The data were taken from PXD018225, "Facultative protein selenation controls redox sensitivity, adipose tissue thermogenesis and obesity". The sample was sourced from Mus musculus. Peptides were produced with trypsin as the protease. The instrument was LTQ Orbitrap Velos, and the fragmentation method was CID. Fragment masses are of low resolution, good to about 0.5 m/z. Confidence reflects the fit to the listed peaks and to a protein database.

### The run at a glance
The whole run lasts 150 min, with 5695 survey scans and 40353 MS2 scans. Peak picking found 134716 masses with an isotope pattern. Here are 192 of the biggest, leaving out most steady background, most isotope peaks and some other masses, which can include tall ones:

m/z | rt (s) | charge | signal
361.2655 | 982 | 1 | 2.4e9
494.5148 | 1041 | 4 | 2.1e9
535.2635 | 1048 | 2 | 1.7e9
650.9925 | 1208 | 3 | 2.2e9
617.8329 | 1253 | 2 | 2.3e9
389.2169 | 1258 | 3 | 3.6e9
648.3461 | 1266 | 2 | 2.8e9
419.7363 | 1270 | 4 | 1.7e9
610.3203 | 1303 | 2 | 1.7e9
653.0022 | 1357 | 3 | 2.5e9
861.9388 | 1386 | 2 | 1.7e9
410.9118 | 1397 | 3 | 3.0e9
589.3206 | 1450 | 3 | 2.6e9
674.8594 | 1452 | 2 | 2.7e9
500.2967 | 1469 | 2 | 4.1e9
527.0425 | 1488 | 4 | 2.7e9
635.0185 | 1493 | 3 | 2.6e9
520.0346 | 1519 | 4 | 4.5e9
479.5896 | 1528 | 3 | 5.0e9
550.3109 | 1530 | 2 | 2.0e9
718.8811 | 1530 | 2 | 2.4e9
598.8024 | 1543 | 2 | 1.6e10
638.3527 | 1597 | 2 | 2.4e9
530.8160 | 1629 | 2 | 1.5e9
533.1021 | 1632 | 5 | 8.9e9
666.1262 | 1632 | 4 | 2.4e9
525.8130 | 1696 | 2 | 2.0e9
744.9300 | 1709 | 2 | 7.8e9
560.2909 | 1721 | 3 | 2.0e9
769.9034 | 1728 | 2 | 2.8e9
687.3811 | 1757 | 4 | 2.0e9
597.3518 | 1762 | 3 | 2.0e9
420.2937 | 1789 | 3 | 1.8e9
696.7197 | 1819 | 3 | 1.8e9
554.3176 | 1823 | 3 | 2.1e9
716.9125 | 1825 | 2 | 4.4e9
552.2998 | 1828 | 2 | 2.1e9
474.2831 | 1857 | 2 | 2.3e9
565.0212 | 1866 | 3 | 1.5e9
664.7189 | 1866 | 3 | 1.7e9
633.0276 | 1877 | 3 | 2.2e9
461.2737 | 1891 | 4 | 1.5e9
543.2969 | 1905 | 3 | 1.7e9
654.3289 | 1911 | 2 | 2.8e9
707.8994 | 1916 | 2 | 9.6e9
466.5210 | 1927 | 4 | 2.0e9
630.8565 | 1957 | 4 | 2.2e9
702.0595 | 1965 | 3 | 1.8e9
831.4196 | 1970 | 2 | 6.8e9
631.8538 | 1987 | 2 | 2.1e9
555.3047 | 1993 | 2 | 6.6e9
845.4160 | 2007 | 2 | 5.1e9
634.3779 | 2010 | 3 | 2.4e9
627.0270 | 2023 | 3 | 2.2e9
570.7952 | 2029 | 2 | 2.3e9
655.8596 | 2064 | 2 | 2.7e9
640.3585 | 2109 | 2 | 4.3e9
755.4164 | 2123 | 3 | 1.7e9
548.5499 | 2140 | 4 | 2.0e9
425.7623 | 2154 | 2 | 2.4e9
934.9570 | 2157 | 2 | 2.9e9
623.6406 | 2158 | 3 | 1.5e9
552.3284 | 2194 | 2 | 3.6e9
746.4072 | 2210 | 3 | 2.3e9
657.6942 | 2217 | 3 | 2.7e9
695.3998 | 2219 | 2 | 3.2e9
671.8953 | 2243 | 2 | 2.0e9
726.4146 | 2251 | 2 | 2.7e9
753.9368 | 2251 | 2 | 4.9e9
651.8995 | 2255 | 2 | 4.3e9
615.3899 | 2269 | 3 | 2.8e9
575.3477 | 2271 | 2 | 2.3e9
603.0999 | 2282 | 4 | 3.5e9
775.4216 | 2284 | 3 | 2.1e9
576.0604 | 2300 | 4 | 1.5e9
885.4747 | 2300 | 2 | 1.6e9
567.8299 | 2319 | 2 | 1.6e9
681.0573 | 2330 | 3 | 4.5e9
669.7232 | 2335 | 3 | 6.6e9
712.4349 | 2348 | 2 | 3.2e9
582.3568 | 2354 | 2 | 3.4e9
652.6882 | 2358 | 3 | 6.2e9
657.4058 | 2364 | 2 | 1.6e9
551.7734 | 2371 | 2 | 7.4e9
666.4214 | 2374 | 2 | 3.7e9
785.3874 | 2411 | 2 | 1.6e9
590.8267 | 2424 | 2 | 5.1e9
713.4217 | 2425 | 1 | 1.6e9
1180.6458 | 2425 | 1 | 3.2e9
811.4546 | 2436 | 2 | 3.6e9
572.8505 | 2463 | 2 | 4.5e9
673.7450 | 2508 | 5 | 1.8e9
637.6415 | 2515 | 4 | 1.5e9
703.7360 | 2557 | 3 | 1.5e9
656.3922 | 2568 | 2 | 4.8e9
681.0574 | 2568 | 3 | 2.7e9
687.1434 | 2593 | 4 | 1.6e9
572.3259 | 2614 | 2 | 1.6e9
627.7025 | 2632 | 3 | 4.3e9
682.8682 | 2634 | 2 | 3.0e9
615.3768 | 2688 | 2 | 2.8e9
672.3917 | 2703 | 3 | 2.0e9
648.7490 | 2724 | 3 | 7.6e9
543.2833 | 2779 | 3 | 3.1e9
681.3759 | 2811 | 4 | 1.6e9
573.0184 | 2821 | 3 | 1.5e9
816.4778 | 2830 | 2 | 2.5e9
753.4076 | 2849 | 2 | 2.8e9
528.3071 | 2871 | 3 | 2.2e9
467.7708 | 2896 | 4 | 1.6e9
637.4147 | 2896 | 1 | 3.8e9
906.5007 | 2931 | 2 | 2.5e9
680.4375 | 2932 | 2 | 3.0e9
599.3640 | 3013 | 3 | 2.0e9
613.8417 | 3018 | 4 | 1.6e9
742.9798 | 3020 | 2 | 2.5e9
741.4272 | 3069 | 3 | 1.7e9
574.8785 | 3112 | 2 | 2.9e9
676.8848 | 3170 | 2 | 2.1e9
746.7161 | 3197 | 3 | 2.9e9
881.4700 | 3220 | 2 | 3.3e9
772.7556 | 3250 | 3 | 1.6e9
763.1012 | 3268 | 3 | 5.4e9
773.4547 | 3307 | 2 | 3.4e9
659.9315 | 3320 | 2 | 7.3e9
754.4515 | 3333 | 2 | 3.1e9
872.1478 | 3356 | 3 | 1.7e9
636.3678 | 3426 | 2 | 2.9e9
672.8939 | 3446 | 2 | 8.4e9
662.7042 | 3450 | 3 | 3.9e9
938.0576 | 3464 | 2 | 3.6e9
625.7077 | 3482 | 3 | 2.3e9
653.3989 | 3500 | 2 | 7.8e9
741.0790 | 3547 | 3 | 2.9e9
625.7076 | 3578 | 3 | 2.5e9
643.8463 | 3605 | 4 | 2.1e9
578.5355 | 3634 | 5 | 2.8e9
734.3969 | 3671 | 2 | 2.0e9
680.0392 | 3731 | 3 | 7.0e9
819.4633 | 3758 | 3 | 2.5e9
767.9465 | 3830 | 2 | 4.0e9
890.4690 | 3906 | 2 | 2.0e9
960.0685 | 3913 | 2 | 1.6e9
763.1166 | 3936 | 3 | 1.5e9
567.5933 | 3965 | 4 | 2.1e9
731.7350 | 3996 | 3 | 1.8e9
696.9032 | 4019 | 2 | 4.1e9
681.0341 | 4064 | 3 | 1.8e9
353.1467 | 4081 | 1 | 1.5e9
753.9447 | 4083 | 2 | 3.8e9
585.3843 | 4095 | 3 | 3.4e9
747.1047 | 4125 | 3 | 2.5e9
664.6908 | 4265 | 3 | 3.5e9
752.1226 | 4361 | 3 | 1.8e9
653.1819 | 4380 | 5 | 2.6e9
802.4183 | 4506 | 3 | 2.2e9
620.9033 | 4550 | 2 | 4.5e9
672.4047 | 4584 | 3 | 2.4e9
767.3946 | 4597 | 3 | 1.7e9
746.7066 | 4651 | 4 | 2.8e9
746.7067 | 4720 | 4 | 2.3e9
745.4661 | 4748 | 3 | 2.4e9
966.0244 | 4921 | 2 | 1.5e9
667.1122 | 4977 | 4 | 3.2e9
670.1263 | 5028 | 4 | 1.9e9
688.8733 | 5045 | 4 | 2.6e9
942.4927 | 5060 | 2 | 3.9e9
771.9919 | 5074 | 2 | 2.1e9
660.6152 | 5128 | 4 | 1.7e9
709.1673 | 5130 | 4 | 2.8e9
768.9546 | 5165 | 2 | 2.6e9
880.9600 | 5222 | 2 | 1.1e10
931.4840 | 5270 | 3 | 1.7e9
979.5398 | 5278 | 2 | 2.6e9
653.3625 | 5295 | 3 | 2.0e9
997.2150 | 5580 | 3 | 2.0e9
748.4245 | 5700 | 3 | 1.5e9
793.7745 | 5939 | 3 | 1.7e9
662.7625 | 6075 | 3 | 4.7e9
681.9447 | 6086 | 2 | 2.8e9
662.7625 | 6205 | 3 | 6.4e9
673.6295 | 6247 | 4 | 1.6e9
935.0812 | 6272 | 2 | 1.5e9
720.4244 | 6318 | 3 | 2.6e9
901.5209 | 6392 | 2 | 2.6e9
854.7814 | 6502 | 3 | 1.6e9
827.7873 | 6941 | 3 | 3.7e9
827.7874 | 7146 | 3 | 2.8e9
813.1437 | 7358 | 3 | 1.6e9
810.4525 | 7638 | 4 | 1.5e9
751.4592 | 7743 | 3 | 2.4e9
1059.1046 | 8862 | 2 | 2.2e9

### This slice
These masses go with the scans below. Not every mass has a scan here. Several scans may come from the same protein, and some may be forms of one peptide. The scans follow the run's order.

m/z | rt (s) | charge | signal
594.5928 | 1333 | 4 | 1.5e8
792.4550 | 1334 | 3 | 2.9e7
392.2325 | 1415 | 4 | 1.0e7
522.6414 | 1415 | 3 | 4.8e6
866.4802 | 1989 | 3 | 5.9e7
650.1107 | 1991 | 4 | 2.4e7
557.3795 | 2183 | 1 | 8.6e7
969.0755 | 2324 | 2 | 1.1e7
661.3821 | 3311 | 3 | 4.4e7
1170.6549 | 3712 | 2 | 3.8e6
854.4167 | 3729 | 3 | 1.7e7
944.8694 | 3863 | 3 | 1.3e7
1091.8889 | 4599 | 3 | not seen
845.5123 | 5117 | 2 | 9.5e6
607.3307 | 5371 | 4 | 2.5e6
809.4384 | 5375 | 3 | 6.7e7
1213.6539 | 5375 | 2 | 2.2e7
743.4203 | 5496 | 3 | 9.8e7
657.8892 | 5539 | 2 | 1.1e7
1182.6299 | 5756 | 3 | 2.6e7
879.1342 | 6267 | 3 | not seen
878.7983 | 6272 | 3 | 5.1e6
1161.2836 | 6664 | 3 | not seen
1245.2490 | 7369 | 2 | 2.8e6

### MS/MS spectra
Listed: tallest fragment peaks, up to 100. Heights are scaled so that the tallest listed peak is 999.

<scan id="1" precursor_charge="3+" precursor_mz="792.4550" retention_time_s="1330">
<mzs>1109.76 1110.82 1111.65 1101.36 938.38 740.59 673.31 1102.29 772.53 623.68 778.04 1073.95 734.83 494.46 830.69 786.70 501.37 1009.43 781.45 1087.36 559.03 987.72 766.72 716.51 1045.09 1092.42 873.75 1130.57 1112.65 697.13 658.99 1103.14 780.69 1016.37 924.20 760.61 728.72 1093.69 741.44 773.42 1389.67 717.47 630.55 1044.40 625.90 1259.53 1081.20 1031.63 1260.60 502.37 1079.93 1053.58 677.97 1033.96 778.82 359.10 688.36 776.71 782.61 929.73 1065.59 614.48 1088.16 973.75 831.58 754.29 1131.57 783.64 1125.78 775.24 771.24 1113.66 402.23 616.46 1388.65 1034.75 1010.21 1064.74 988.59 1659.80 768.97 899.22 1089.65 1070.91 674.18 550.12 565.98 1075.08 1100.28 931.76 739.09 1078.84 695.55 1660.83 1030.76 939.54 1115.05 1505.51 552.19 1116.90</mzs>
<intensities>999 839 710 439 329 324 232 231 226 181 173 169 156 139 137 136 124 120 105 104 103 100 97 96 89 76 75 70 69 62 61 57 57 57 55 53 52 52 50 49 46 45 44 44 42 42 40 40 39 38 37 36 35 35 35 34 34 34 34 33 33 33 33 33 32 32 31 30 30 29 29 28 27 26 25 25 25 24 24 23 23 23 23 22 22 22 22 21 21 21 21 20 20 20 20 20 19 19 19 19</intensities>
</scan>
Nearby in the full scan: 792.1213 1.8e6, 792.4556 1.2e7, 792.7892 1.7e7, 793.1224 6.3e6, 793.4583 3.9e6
Ion assignments: y4 402.23, y5 501.37, y7(2+) 494.46, y8(2+) 559.03, y9(2+) 623.68, y13 1659.80, y13(2+) 830.69, y14(2+) 1009.43, y14(3+) 673.31, b2 716.51, b6 1130.57, b8 1388.65, b9(2+) 873.75, b10(2+) 938.38, b14(2+) 1101.36, b14(3+) 734.83, y7 or b11(2+) 987.72, precursor-H2O(3+) 786.70, y5+i 502.37, b2+i 717.47, b6+i 1131.57, y13+i 1660.83
Best match: [TMT6plex]-EK[TMT6plex]PSTEEEK[TMT6plex]EVGGLR - confident, 99%

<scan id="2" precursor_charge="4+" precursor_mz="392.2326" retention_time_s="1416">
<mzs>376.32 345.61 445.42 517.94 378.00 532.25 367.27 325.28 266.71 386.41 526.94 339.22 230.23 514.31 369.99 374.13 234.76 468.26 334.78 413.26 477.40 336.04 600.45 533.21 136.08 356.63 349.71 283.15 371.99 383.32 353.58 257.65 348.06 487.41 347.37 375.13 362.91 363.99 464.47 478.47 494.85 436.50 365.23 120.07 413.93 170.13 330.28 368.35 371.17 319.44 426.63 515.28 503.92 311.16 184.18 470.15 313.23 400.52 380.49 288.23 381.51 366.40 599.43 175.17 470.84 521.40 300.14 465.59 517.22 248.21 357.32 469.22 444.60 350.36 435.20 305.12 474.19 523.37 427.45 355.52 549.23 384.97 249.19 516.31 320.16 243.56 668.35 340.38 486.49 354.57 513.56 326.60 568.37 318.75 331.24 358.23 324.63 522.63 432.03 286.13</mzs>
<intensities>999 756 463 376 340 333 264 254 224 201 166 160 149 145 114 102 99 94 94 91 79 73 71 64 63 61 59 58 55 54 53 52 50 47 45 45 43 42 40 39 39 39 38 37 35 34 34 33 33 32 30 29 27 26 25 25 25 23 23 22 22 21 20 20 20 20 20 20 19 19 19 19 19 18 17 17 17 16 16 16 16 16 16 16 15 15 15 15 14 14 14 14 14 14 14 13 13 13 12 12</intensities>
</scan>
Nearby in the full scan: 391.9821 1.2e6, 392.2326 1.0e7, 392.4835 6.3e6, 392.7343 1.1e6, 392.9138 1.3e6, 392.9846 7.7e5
Ion assignments: y1 175.17, y2 288.23, y4 532.25, y4(2+) 266.71, y5(2+) 445.42, y6(2+) 526.94, b1 367.27, b2 514.31, b4(2+) 517.94, b4(3+) 345.61, b5(3+) 378.00, a1 or b3(2+) 339.22, immonium F 120.07, immonium Y 136.08, b1+i 368.35, b2+i 515.28, y4+i 533.21
Best match: [TMT6plex]-HFYK[TMT6plex]PM[Oxidation]LR - confident, 99%

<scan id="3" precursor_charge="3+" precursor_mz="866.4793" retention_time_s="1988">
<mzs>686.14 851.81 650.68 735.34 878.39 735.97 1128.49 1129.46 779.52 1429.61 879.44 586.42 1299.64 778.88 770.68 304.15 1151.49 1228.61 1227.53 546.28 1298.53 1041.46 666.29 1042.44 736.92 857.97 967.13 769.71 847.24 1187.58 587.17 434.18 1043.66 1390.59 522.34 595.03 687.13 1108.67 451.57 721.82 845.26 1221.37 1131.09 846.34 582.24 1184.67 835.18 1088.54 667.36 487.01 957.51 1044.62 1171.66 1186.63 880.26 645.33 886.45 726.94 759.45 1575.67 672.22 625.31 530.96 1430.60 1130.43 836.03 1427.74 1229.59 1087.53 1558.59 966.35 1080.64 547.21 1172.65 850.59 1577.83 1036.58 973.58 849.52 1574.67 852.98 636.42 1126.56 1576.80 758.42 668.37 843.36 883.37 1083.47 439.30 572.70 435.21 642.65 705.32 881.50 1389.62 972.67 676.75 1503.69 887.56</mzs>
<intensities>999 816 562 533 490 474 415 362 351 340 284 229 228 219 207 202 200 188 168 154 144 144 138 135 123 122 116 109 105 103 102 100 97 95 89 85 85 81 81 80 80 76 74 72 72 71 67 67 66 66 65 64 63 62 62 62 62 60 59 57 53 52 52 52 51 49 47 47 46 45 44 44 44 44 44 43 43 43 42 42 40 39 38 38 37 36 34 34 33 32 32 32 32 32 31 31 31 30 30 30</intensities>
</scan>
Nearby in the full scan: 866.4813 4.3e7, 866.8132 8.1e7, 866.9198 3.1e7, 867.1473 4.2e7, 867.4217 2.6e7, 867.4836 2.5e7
Ion assignments: y3 439.30, y5 666.29, y7 878.39, y8 1041.46, y9 1128.49, y10 1227.53, y11 1298.53, b5(2+) 451.57, b6 972.67, b7(2+) 522.34, b8 1171.66, b8(2+) 586.42, b9 1299.64, b9(2+) 650.68, b10(2+) 686.14, b11(2+) 735.34, b12(2+) 778.88, y5+i 667.36, y7+i 879.44, y9+i 1129.46, b8+i 1172.65
Best match: [TMT6plex]-K[TMT6plex]VSGAAAQQAVSYPDNLTYR - confident, 99%

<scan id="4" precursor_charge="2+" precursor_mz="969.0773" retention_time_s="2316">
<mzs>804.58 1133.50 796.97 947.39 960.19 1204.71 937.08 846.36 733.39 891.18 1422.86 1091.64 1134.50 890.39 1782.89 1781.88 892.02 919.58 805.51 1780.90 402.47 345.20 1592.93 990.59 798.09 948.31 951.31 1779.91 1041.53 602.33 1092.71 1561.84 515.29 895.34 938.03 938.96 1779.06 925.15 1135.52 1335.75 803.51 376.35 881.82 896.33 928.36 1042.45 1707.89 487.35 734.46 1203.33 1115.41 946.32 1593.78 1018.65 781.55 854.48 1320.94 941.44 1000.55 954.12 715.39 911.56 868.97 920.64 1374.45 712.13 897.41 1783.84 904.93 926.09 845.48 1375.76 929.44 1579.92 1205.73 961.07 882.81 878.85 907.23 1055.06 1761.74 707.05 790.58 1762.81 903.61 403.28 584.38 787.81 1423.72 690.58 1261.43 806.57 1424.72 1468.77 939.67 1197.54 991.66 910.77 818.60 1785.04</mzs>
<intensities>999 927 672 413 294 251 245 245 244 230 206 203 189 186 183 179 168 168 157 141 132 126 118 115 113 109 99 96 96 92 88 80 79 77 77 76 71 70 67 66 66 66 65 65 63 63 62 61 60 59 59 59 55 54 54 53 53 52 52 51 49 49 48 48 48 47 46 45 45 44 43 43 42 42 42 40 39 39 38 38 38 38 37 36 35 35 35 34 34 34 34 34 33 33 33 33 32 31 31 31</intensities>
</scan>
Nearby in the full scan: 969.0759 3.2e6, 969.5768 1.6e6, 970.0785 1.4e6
Ion assignments: y1 376.35, y3 804.58, y4 919.58, y5 990.59, y6 1091.64, y7 1204.71, y8 1335.75, y9 1422.86, y11 1592.93, y11(2+) 796.97, b1 345.20, b3 515.29, b4 602.33, b5 733.39, b6 846.36, b7 947.39, b8 1018.65, b9 1133.50, b11 1561.84, b4-H2O 584.38, b5-H2O 715.39, b8-H2O 1000.55, a3 487.35, precursor-H2O(2+) 960.19, b5+i 734.46, y3+i 805.51, y4+i 920.64, b7+i 948.31, y5+i 991.66, y6+i 1092.71, b9+i 1134.50, y7+i 1205.73, y9+i 1423.72, y11+i 1593.78
Best match: [TMT6plex]-DGISMLTADAK[TMT6plex]K[TMT6plex] - confident, 99%

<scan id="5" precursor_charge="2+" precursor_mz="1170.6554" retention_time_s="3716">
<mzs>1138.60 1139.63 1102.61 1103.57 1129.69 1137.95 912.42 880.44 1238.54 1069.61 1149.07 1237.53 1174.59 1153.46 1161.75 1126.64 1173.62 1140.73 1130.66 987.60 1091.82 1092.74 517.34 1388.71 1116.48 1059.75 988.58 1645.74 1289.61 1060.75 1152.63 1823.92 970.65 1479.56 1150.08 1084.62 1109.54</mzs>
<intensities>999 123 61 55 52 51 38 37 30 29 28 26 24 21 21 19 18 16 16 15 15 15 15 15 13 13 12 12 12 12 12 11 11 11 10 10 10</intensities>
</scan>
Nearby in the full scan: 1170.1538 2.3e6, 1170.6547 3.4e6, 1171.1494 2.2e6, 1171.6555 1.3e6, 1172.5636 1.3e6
Ion assignments: y8 1237.53, y11(2+) 912.42, b6 1102.61
Best match: [TMT6plex]-ATDLK[TMT6plex]DWVQETM[Oxidation]AK[TMT6plex] isolated at M+1 - possible, 60%

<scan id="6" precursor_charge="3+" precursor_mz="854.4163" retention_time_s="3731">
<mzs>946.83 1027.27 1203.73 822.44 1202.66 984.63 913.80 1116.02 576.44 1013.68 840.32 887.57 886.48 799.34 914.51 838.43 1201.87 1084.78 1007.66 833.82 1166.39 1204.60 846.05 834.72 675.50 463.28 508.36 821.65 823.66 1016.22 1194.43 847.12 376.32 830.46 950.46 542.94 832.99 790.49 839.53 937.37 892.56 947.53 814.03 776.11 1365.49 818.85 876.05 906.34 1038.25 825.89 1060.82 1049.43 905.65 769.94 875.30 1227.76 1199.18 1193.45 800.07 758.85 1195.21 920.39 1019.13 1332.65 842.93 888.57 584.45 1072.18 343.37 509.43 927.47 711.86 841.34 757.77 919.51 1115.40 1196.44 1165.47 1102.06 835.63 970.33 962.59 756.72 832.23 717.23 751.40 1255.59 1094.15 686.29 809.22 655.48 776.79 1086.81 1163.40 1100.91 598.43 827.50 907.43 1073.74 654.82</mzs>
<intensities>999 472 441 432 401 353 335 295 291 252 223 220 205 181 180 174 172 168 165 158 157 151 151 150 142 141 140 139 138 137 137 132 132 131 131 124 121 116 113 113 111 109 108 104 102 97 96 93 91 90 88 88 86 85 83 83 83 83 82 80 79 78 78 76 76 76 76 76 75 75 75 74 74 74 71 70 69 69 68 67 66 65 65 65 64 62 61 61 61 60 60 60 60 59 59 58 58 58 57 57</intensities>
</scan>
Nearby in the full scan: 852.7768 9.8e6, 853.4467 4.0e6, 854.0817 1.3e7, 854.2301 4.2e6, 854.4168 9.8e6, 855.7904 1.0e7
Ion assignments: y8 920.39, y9 1049.43, y12(2+) 840.32, y13(2+) 906.34, y15(2+) 1027.27, b2 508.36, b4 751.40, b9(2+) 821.65, b11(2+) 950.46, b12(2+) 1016.22, b14(2+) 1116.02, b15(2+) 1165.47, b16(2+) 1194.43
Best match: [TMT6plex]-YDNEMK[TMT6plex]SWEEQ[Deamidated]MAEVGR - unlikely, 30%; else [TMT6plex]-YDNEMK[TMT6plex]SWEEQMAEVGR isolated at M+1 - unlikely, 15%; else [TMT6plex]-YDN[Deamidated]EMK[TMT6plex]SWEEQMAEVGR - unlikely, 15%
A deamidated peptide is hard to tell from a heavier isotope of the unmodified one.

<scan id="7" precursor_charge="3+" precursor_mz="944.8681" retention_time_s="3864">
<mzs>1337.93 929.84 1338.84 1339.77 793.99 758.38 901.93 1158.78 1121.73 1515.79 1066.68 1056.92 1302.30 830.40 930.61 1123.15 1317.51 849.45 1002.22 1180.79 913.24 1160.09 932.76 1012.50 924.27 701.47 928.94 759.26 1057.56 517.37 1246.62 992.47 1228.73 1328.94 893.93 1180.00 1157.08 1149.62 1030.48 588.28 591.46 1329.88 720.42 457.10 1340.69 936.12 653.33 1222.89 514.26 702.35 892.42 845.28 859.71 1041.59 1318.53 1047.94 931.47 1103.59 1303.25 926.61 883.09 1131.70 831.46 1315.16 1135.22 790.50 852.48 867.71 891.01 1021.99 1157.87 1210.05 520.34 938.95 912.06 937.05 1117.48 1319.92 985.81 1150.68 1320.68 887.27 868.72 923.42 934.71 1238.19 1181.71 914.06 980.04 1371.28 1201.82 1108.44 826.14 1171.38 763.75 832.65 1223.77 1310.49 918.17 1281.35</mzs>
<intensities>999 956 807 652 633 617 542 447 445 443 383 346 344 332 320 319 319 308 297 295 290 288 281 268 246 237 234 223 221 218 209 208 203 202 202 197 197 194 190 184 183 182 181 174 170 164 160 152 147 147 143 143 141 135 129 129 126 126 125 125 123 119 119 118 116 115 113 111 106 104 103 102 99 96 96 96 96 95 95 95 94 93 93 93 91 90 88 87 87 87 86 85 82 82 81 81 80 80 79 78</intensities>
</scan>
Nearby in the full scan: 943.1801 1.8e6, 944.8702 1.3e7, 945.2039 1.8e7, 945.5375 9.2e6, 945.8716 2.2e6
Ion assignments: y3 520.34, y4 591.46, y5 720.42, y6 849.45, y10 1515.79, y10(2+) 758.38, y11(2+) 793.99, y13(2+) 901.93, y15(2+) 1002.22, y16(2+) 1066.68, y17(2+) 1123.15, y18(2+) 1158.78, b4 588.28, b5 701.47, b6 830.40, b8 1030.48, b9 1117.48, b10 1246.62, b11 1317.51, b15(2+) 992.47, b16(2+) 1056.92, b17(2+) 1121.73, b18(2+) 1157.08, b8-H2O 1012.50, precursor-H2O(3+) 938.95, b6+i 831.46, b11+i 1318.53
Best match: [TMT6plex]-GTEAIETVSEAPLK[TMT6plex]VEEAGSK[TMT6plex] - confident, 99%

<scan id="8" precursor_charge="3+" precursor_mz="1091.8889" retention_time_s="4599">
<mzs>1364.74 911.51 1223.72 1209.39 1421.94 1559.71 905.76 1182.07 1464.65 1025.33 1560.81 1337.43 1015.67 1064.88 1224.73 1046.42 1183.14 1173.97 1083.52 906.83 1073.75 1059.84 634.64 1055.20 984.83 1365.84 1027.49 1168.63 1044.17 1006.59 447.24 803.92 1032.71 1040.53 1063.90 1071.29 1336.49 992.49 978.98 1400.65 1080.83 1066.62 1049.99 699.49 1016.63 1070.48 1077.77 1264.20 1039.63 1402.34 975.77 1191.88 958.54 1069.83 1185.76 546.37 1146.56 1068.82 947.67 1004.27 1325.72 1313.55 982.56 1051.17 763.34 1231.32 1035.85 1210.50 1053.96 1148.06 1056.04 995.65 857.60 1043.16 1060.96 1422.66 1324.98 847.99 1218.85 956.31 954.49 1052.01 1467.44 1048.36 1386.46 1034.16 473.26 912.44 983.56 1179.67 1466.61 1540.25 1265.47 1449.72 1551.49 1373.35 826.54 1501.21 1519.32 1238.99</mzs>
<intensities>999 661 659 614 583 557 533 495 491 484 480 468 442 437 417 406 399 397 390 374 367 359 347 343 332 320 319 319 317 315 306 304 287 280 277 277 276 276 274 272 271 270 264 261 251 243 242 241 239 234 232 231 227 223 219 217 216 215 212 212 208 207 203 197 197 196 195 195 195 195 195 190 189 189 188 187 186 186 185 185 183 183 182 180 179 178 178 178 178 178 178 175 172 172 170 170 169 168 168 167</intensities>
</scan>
Ion assignments: y2 447.24, y3 546.37, y6 911.51, y7 982.56, y12(2+) 905.76, y14(2+) 1006.59, y15(2+) 1055.20, y20(2+) 1400.65, b10 1464.65, b13(2+) 1025.33, b15(2+) 1146.56, b16(2+) 1182.07, b19(2+) 1364.74, b21(2+) 1449.72, y6+i 912.44
Best match: [TMT6plex]-DEFTNTC[Nethylmaleimide]PSDK[TMT6plex]EVEIAYSDVAK[TMT6plex] - confident, 99%

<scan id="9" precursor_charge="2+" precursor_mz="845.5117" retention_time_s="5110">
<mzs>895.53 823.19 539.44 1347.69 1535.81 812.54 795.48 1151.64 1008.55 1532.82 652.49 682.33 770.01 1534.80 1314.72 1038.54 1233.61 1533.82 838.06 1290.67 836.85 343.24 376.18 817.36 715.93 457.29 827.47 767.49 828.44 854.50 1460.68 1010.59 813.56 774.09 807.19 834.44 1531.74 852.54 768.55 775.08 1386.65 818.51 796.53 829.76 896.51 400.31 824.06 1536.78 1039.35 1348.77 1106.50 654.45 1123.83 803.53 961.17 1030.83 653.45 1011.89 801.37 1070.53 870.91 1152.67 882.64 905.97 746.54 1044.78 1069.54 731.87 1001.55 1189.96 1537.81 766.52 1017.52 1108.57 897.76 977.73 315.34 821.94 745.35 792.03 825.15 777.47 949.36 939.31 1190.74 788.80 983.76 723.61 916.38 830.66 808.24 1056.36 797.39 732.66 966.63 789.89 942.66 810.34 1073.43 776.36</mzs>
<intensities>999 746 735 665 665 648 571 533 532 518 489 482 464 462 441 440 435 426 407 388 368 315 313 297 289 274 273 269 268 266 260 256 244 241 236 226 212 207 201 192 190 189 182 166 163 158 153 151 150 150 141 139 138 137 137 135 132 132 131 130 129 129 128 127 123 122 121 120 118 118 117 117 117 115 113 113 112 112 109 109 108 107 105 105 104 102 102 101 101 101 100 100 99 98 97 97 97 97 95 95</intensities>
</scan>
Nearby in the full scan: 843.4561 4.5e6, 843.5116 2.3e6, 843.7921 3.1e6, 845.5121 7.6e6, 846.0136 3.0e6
Ion assignments: y1 376.18, y2 539.44, y3 652.49, y5 895.53, y6 1008.55, y8 1233.61, y9 1290.67, y10 1347.69, b1 343.24, b2 400.31, b3 457.29, b5 682.33, b6 795.48, b7 852.54, b8 1038.54, b9 1151.64, b10 1314.72, b6-H2O 777.47, b7-H2O 834.44, a6 767.49, a8 1010.59, y3+i 653.45, b6+i 796.53, y5+i 896.51, b8+i 1039.35, b9+i 1152.67, y10+i 1348.77
Best match: [TMT6plex]-LGGPQLGWLYK[TMT6plex] - confident, 99%

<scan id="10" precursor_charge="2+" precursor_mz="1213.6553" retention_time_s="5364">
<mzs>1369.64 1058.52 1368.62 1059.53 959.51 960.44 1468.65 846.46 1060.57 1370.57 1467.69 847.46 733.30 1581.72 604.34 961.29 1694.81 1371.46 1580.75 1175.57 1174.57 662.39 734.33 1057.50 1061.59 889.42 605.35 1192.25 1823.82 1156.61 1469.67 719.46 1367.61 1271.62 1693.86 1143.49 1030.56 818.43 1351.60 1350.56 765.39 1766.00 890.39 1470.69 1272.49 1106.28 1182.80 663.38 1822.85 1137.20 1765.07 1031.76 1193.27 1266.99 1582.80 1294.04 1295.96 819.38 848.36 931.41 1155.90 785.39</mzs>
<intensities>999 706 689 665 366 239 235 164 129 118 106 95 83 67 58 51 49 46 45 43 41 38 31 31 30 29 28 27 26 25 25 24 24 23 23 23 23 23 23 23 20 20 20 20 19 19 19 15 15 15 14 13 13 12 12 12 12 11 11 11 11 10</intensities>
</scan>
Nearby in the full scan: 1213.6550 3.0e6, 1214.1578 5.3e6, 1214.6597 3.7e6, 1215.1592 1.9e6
Ion assignments: y2 604.34, y3 719.46, y5 889.42, y8 1174.57, y9 1271.62, y10 1368.62, y11 1467.69, y13 1693.86, b4 662.39, b5 733.30, b6 846.46, b7 959.51, b8 1058.52, b11 1367.61, y8-H2O 1156.61, y10-H2O 1350.56, y10-NH3 1351.60, a8 1030.56, y2+i 605.35, b4+i 663.38, y5+i 890.39, b7+i 960.44, y9+i 1272.49
Best match: [TMT6plex]-SSEEALIVPPDAVAVDC[Nethylmaleimide]K[TMT6plex] - confident, 98%

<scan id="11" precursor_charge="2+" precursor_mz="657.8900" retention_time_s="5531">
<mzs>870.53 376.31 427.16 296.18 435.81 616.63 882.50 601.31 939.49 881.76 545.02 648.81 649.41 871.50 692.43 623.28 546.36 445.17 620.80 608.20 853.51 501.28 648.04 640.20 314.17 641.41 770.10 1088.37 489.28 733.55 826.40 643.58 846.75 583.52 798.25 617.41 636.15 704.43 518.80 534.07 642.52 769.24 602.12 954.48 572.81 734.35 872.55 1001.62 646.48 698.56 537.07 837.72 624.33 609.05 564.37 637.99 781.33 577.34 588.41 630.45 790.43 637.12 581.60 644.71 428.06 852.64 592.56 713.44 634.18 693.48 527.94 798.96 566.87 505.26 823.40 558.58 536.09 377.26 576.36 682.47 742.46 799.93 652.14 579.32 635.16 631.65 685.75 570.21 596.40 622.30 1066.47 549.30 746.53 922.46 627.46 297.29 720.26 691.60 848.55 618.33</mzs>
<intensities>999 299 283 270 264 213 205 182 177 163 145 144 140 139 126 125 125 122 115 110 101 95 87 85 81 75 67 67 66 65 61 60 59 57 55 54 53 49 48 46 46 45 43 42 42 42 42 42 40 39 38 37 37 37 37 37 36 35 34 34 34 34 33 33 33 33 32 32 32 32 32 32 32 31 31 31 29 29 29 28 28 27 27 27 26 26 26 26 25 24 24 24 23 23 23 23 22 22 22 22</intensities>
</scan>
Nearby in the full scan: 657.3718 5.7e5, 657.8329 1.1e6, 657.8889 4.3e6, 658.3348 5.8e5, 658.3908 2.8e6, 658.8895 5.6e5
Ion assignments: y1 376.31, y2 489.28, y3 546.36, y6 870.53, y6(2+) 435.81, y7 1001.62, y7(2+) 501.28, y8(2+) 545.02, y9(2+) 601.31, b3 314.17, b4 445.17, b8 826.40, b9 939.49, y6-NH3 853.51, b3-H2O 296.18, b4-H2O 427.16, b9-NH3 922.46, precursor-H2O(2+) 648.81, y1+i 377.26, b4-H2O+i 428.06, y6+i 871.50
Best match: [Acetyl]-ALSMPLNGLK[TMT6plex] - confident, 99%

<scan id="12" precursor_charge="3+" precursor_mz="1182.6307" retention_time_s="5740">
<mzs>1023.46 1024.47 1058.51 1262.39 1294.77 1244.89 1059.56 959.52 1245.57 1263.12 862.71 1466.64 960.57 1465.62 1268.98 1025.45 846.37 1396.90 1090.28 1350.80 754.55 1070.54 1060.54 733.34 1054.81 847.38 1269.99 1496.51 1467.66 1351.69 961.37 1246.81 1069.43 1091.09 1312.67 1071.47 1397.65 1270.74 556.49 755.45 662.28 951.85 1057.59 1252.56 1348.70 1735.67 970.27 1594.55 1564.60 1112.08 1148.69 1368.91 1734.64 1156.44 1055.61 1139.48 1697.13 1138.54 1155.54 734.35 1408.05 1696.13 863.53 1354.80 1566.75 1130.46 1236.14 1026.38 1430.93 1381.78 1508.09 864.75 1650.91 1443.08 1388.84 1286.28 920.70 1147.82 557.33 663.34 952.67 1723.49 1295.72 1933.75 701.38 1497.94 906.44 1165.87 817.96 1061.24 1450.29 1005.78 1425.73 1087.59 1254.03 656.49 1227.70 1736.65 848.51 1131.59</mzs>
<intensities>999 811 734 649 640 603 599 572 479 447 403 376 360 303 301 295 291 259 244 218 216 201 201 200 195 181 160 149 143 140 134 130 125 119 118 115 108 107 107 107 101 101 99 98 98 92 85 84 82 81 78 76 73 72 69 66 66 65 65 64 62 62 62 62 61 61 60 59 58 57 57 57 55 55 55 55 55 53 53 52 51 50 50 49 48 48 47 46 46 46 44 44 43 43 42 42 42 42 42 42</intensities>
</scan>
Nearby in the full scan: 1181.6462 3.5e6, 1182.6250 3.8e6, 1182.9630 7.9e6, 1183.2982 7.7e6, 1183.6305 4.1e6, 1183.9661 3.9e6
Compared with scan 10, the neutral mass is about 1119.57 Da heavier. Recurring here: that scan's b4, b5, b6, b7 and b8.
Ion assignments: y7 754.55, y10 1023.46, y11 1138.54, y17(2+) 1054.81, y18(2+) 1090.28, y21(2+) 1244.89, y23(2+) 1350.80, b4 662.28, b5 733.34, b6 846.37, b7 959.52, b8 1058.51, b9 1155.54, b10 1252.56, b19(2+) 1262.39, b22(2+) 1396.90, b4+i 663.34, b5+i 734.35, y7+i 755.45, b6+i 847.38, b7+i 960.57, y10+i 1024.47, b8+i 1059.56
Best match: [TMT6plex]-SSEEALIVPPDAVAVDC[Nethylmaleimide]K[TMT6plex]DPGDVVPVGQR - confident, 99%

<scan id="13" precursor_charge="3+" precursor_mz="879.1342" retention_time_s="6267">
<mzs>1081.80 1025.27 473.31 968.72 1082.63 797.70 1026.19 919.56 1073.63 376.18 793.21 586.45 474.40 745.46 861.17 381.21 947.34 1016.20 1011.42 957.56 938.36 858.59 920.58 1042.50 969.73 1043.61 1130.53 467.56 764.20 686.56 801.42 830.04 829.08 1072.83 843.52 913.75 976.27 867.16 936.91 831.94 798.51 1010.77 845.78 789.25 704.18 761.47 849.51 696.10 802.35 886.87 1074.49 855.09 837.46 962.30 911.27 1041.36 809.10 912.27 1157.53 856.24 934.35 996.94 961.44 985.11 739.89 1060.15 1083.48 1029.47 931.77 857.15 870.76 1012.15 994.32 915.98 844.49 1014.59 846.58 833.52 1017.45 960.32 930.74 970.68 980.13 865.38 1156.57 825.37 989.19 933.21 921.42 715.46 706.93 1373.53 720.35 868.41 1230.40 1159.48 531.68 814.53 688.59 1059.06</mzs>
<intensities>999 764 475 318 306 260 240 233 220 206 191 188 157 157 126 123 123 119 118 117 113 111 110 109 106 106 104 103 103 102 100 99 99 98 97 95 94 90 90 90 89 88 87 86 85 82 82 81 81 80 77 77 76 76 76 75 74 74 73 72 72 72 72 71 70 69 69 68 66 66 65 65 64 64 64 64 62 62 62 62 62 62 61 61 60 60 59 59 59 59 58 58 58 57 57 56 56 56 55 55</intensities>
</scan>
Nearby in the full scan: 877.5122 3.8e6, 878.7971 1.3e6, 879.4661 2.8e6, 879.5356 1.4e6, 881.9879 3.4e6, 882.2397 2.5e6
Ion assignments: y1 376.18, y2 473.31, y3 586.45, y7 1156.57, b4 761.47, b4(2+) 381.21, b6(2+) 467.56, b11(2+) 739.89, b12(2+) 797.70, b14(2+) 968.72, b15(2+) 1025.27, b16(2+) 1081.80, b17(2+) 1130.53, b5-NH3 801.42, b15-H2O(2+) 1016.20, y2+i 474.40
Best match: [TMT6plex]-RFLDGDEMTLADC[Nethylmaleimide]NLLPK[TMT6plex] isolated at M+1 - probable, 90%; else [TMT6plex]-RFLDGDEMTLADC[Nethylmaleimide]N[Deamidated]LLPK[TMT6plex] - unlikely, 5%
A deamidated peptide is hard to tell from a heavier isotope of the unmodified one.

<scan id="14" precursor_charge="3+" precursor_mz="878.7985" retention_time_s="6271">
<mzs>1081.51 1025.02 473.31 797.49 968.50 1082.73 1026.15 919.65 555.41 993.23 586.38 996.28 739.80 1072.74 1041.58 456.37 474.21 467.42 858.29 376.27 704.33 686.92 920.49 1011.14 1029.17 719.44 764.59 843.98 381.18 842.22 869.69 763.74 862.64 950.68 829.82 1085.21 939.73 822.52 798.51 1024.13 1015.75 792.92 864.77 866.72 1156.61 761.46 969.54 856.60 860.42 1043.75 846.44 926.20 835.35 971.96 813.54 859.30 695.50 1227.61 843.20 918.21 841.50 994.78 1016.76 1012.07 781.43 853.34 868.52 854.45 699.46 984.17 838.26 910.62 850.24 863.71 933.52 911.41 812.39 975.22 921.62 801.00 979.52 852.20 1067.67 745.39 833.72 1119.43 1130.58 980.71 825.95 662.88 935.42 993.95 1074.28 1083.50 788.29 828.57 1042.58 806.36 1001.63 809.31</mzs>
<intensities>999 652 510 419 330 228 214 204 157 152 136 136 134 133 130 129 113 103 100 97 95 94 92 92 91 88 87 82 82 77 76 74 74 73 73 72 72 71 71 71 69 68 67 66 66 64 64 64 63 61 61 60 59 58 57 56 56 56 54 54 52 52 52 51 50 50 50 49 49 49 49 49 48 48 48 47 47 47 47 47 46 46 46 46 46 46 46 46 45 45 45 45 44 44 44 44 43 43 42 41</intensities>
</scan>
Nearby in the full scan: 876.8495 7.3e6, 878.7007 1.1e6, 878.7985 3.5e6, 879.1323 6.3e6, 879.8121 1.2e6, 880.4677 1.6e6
Ion assignments: y1 376.27, y2 473.31, y3 586.38, y4 699.46, y5 813.54, y6 1041.58, y7 1156.61, y8 1227.61, b4 761.46, b4(2+) 381.18, b6 933.52, b6(2+) 467.42, b10(2+) 704.33, b11(2+) 739.80, b12(2+) 797.49, b14(2+) 968.50, b15(2+) 1025.02, b16(2+) 1081.51, y2-NH3 456.37, b16-H2O(2+) 1072.74, y2+i 474.21, y6+i 1042.58
Best match: [TMT6plex]-RFLDGDEMTLADC[Nethylmaleimide]NLLPK[TMT6plex] - confident, 99%

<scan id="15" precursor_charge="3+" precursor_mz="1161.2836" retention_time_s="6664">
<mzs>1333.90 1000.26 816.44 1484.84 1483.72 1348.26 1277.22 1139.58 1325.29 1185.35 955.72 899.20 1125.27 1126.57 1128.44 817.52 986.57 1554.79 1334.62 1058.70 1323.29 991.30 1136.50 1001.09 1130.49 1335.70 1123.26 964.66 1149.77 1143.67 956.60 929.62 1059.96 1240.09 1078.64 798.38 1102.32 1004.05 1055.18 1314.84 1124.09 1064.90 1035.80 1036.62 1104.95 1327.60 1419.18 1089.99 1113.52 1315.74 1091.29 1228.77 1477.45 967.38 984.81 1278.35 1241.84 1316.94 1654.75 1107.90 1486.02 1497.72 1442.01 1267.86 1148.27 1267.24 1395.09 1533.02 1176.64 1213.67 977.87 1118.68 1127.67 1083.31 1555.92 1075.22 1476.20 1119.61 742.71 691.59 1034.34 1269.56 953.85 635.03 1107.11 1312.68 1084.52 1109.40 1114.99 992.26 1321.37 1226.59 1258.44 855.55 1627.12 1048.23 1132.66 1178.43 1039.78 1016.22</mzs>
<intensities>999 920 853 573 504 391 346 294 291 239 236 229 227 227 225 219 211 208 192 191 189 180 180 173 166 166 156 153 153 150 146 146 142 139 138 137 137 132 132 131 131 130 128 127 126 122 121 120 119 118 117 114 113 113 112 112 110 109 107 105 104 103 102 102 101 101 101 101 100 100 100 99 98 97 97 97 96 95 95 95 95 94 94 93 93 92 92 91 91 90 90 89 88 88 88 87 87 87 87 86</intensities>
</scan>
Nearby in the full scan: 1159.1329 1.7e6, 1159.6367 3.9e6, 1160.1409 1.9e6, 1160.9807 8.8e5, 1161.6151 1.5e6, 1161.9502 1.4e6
Ion assignments: y5 816.44, y6 929.62, y8 1113.52, y12 1483.72, y13 1554.79, y26(2+) 1476.20, b14(2+) 855.55, b15(2+) 899.20, b16(2+) 964.66, b22(2+) 1241.84, b23(2+) 1277.22, b24(2+) 1333.90, b13(2+) or y5-H2O 798.38, b17(2+) or y7 1000.26, y9 or y21(2+) 1228.77, y5+i 817.52, y12+i 1484.84, y13+i 1555.92
Best match: [TMT6plex]-N[Deamidated]ADLHSGTELIVDNSMAPASDLALPLETK[TMT6plex] - probable, 85%

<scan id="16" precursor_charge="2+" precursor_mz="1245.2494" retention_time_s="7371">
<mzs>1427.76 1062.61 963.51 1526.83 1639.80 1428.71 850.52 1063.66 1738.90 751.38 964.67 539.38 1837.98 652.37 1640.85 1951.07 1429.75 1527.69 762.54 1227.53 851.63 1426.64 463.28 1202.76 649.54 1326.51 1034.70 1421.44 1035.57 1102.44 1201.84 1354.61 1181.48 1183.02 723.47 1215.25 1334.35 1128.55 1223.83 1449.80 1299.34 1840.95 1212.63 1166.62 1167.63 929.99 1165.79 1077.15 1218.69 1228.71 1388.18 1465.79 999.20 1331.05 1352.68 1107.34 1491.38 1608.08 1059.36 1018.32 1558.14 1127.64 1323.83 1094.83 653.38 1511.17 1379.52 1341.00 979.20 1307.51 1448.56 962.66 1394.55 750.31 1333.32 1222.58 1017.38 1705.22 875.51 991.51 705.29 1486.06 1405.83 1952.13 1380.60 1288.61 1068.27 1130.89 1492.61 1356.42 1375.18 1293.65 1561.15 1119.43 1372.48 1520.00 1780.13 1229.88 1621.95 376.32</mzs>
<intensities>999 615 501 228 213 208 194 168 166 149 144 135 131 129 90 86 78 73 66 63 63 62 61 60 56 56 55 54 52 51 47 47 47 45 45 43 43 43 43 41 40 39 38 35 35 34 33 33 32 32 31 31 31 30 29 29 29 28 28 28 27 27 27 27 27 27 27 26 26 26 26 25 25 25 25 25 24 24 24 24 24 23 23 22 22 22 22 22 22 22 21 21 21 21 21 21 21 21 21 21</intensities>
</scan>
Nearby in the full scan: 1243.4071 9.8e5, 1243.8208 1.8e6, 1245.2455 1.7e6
Ion assignments: y1 376.32, y2 463.28, y5 762.54, y6 875.51, y11 1427.76, y12 1526.83, y13 1639.80, y14 1738.90, y15 1837.98, y16 1951.07, b3 539.38, b4 652.37, b5 751.38, b6 850.52, b7 963.51, b8 1062.61, b10 1288.61, b15 1840.95, y13-H2O 1621.95, a5 723.47, a8 1034.70, b4+i 653.38, b6+i 851.63, b7+i 964.67, b8+i 1063.66, y11+i 1428.71, y12+i 1527.69, y13+i 1640.85, y16+i 1952.13
Best match: [TMT6plex]-GHDIVVLVPEVNLLLGESK[TMT6plex] - confident, 99%

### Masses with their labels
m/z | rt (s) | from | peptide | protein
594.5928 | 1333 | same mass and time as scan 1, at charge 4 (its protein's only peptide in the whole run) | [TMT6plex]-EK[TMT6plex]PSTEEEK[TMT6plex]EVGGLR | Slc39a7 (rests on one peptide)
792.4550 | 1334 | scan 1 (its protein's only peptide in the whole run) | [TMT6plex]-EK[TMT6plex]PSTEEEK[TMT6plex]EVGGLR | Slc39a7 (rests on one peptide)
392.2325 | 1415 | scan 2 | [TMT6plex]-HFYK[TMT6plex]PM[Oxidation]LR | Dgat1
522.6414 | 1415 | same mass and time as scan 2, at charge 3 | [TMT6plex]-HFYK[TMT6plex]PM[Oxidation]LR | Dgat1
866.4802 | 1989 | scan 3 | [TMT6plex]-K[TMT6plex]VSGAAAQQAVSYPDNLTYR | Dgat1
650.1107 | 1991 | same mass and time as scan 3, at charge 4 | [TMT6plex]-K[TMT6plex]VSGAAAQQAVSYPDNLTYR | Dgat1
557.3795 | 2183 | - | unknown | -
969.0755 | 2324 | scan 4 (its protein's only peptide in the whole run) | [TMT6plex]-DGISMLTADAK[TMT6plex]K[TMT6plex] | F11r (rests on one peptide)
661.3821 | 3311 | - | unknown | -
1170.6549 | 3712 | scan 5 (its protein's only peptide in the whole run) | [TMT6plex]-ATDLK[TMT6plex]DWVQETM[Oxidation]AK[TMT6plex] isolated at M+1 (uncertain) | Hp, if the peptide is right (rests on one peptide)
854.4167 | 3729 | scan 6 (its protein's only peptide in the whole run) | [TMT6plex]-YDNEMK[TMT6plex]SWEEQ[Deamidated]MAEVGR (only a guess) | Tfam, if the peptide is right (rests on one peptide)
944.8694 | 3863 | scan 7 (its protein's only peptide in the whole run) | [TMT6plex]-GTEAIETVSEAPLK[TMT6plex]VEEAGSK[TMT6plex] | Ncor2 (rests on one peptide)
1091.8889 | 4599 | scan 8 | [TMT6plex]-DEFTNTC[Nethylmaleimide]PSDK[TMT6plex]EVEIAYSDVAK[TMT6plex] | Clic4
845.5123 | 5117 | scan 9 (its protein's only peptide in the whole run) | [TMT6plex]-LGGPQLGWLYK[TMT6plex] | Gtpbp6 (rests on one peptide)
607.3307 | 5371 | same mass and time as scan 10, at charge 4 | [TMT6plex]-SSEEALIVPPDAVAVDC[Nethylmaleimide]K[TMT6plex] | Itm2b
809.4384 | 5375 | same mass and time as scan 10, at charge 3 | [TMT6plex]-SSEEALIVPPDAVAVDC[Nethylmaleimide]K[TMT6plex] | Itm2b
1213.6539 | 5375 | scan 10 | [TMT6plex]-SSEEALIVPPDAVAVDC[Nethylmaleimide]K[TMT6plex] | Itm2b
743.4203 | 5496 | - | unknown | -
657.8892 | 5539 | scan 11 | [Acetyl]-ALSMPLNGLK[TMT6plex] | Clic4
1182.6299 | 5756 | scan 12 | [TMT6plex]-SSEEALIVPPDAVAVDC[Nethylmaleimide]K[TMT6plex]DPGDVVPVGQR | Itm2b
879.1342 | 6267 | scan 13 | [TMT6plex]-RFLDGDEMTLADC[Nethylmaleimide]NLLPK[TMT6plex] isolated at M+1 | Clic4
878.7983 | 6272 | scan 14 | [TMT6plex]-RFLDGDEMTLADC[Nethylmaleimide]NLLPK[TMT6plex] | Clic4
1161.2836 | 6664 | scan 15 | [TMT6plex]-N[Deamidated]ADLHSGTELIVDNSMAPASDLALPLETK[TMT6plex] | Map4
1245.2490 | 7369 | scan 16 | [TMT6plex]-GHDIVVLVPEVNLLLGESK[TMT6plex] | Ugt1a6b

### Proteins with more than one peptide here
- Scans 2 and 3: 2 peptides of Diacylglycerol O-acyltransferase 1 (Dgat1, Q9Z2A7). These scans cover residues 242-261 and 399-406 of its 498 residues.
- Scans 8, 11, 13 and 14: 3 peptides of Chloride intracellular channel protein 4 (Clic4, Q9QYB1). These scans cover residues 2-11, 177-194 and 228-249 of its 253 residues.
- Scans 10 and 12: 2 peptides of Integral membrane protein 2B (Itm2b, O89051). These scans cover residues 22-50 of its 266 residues.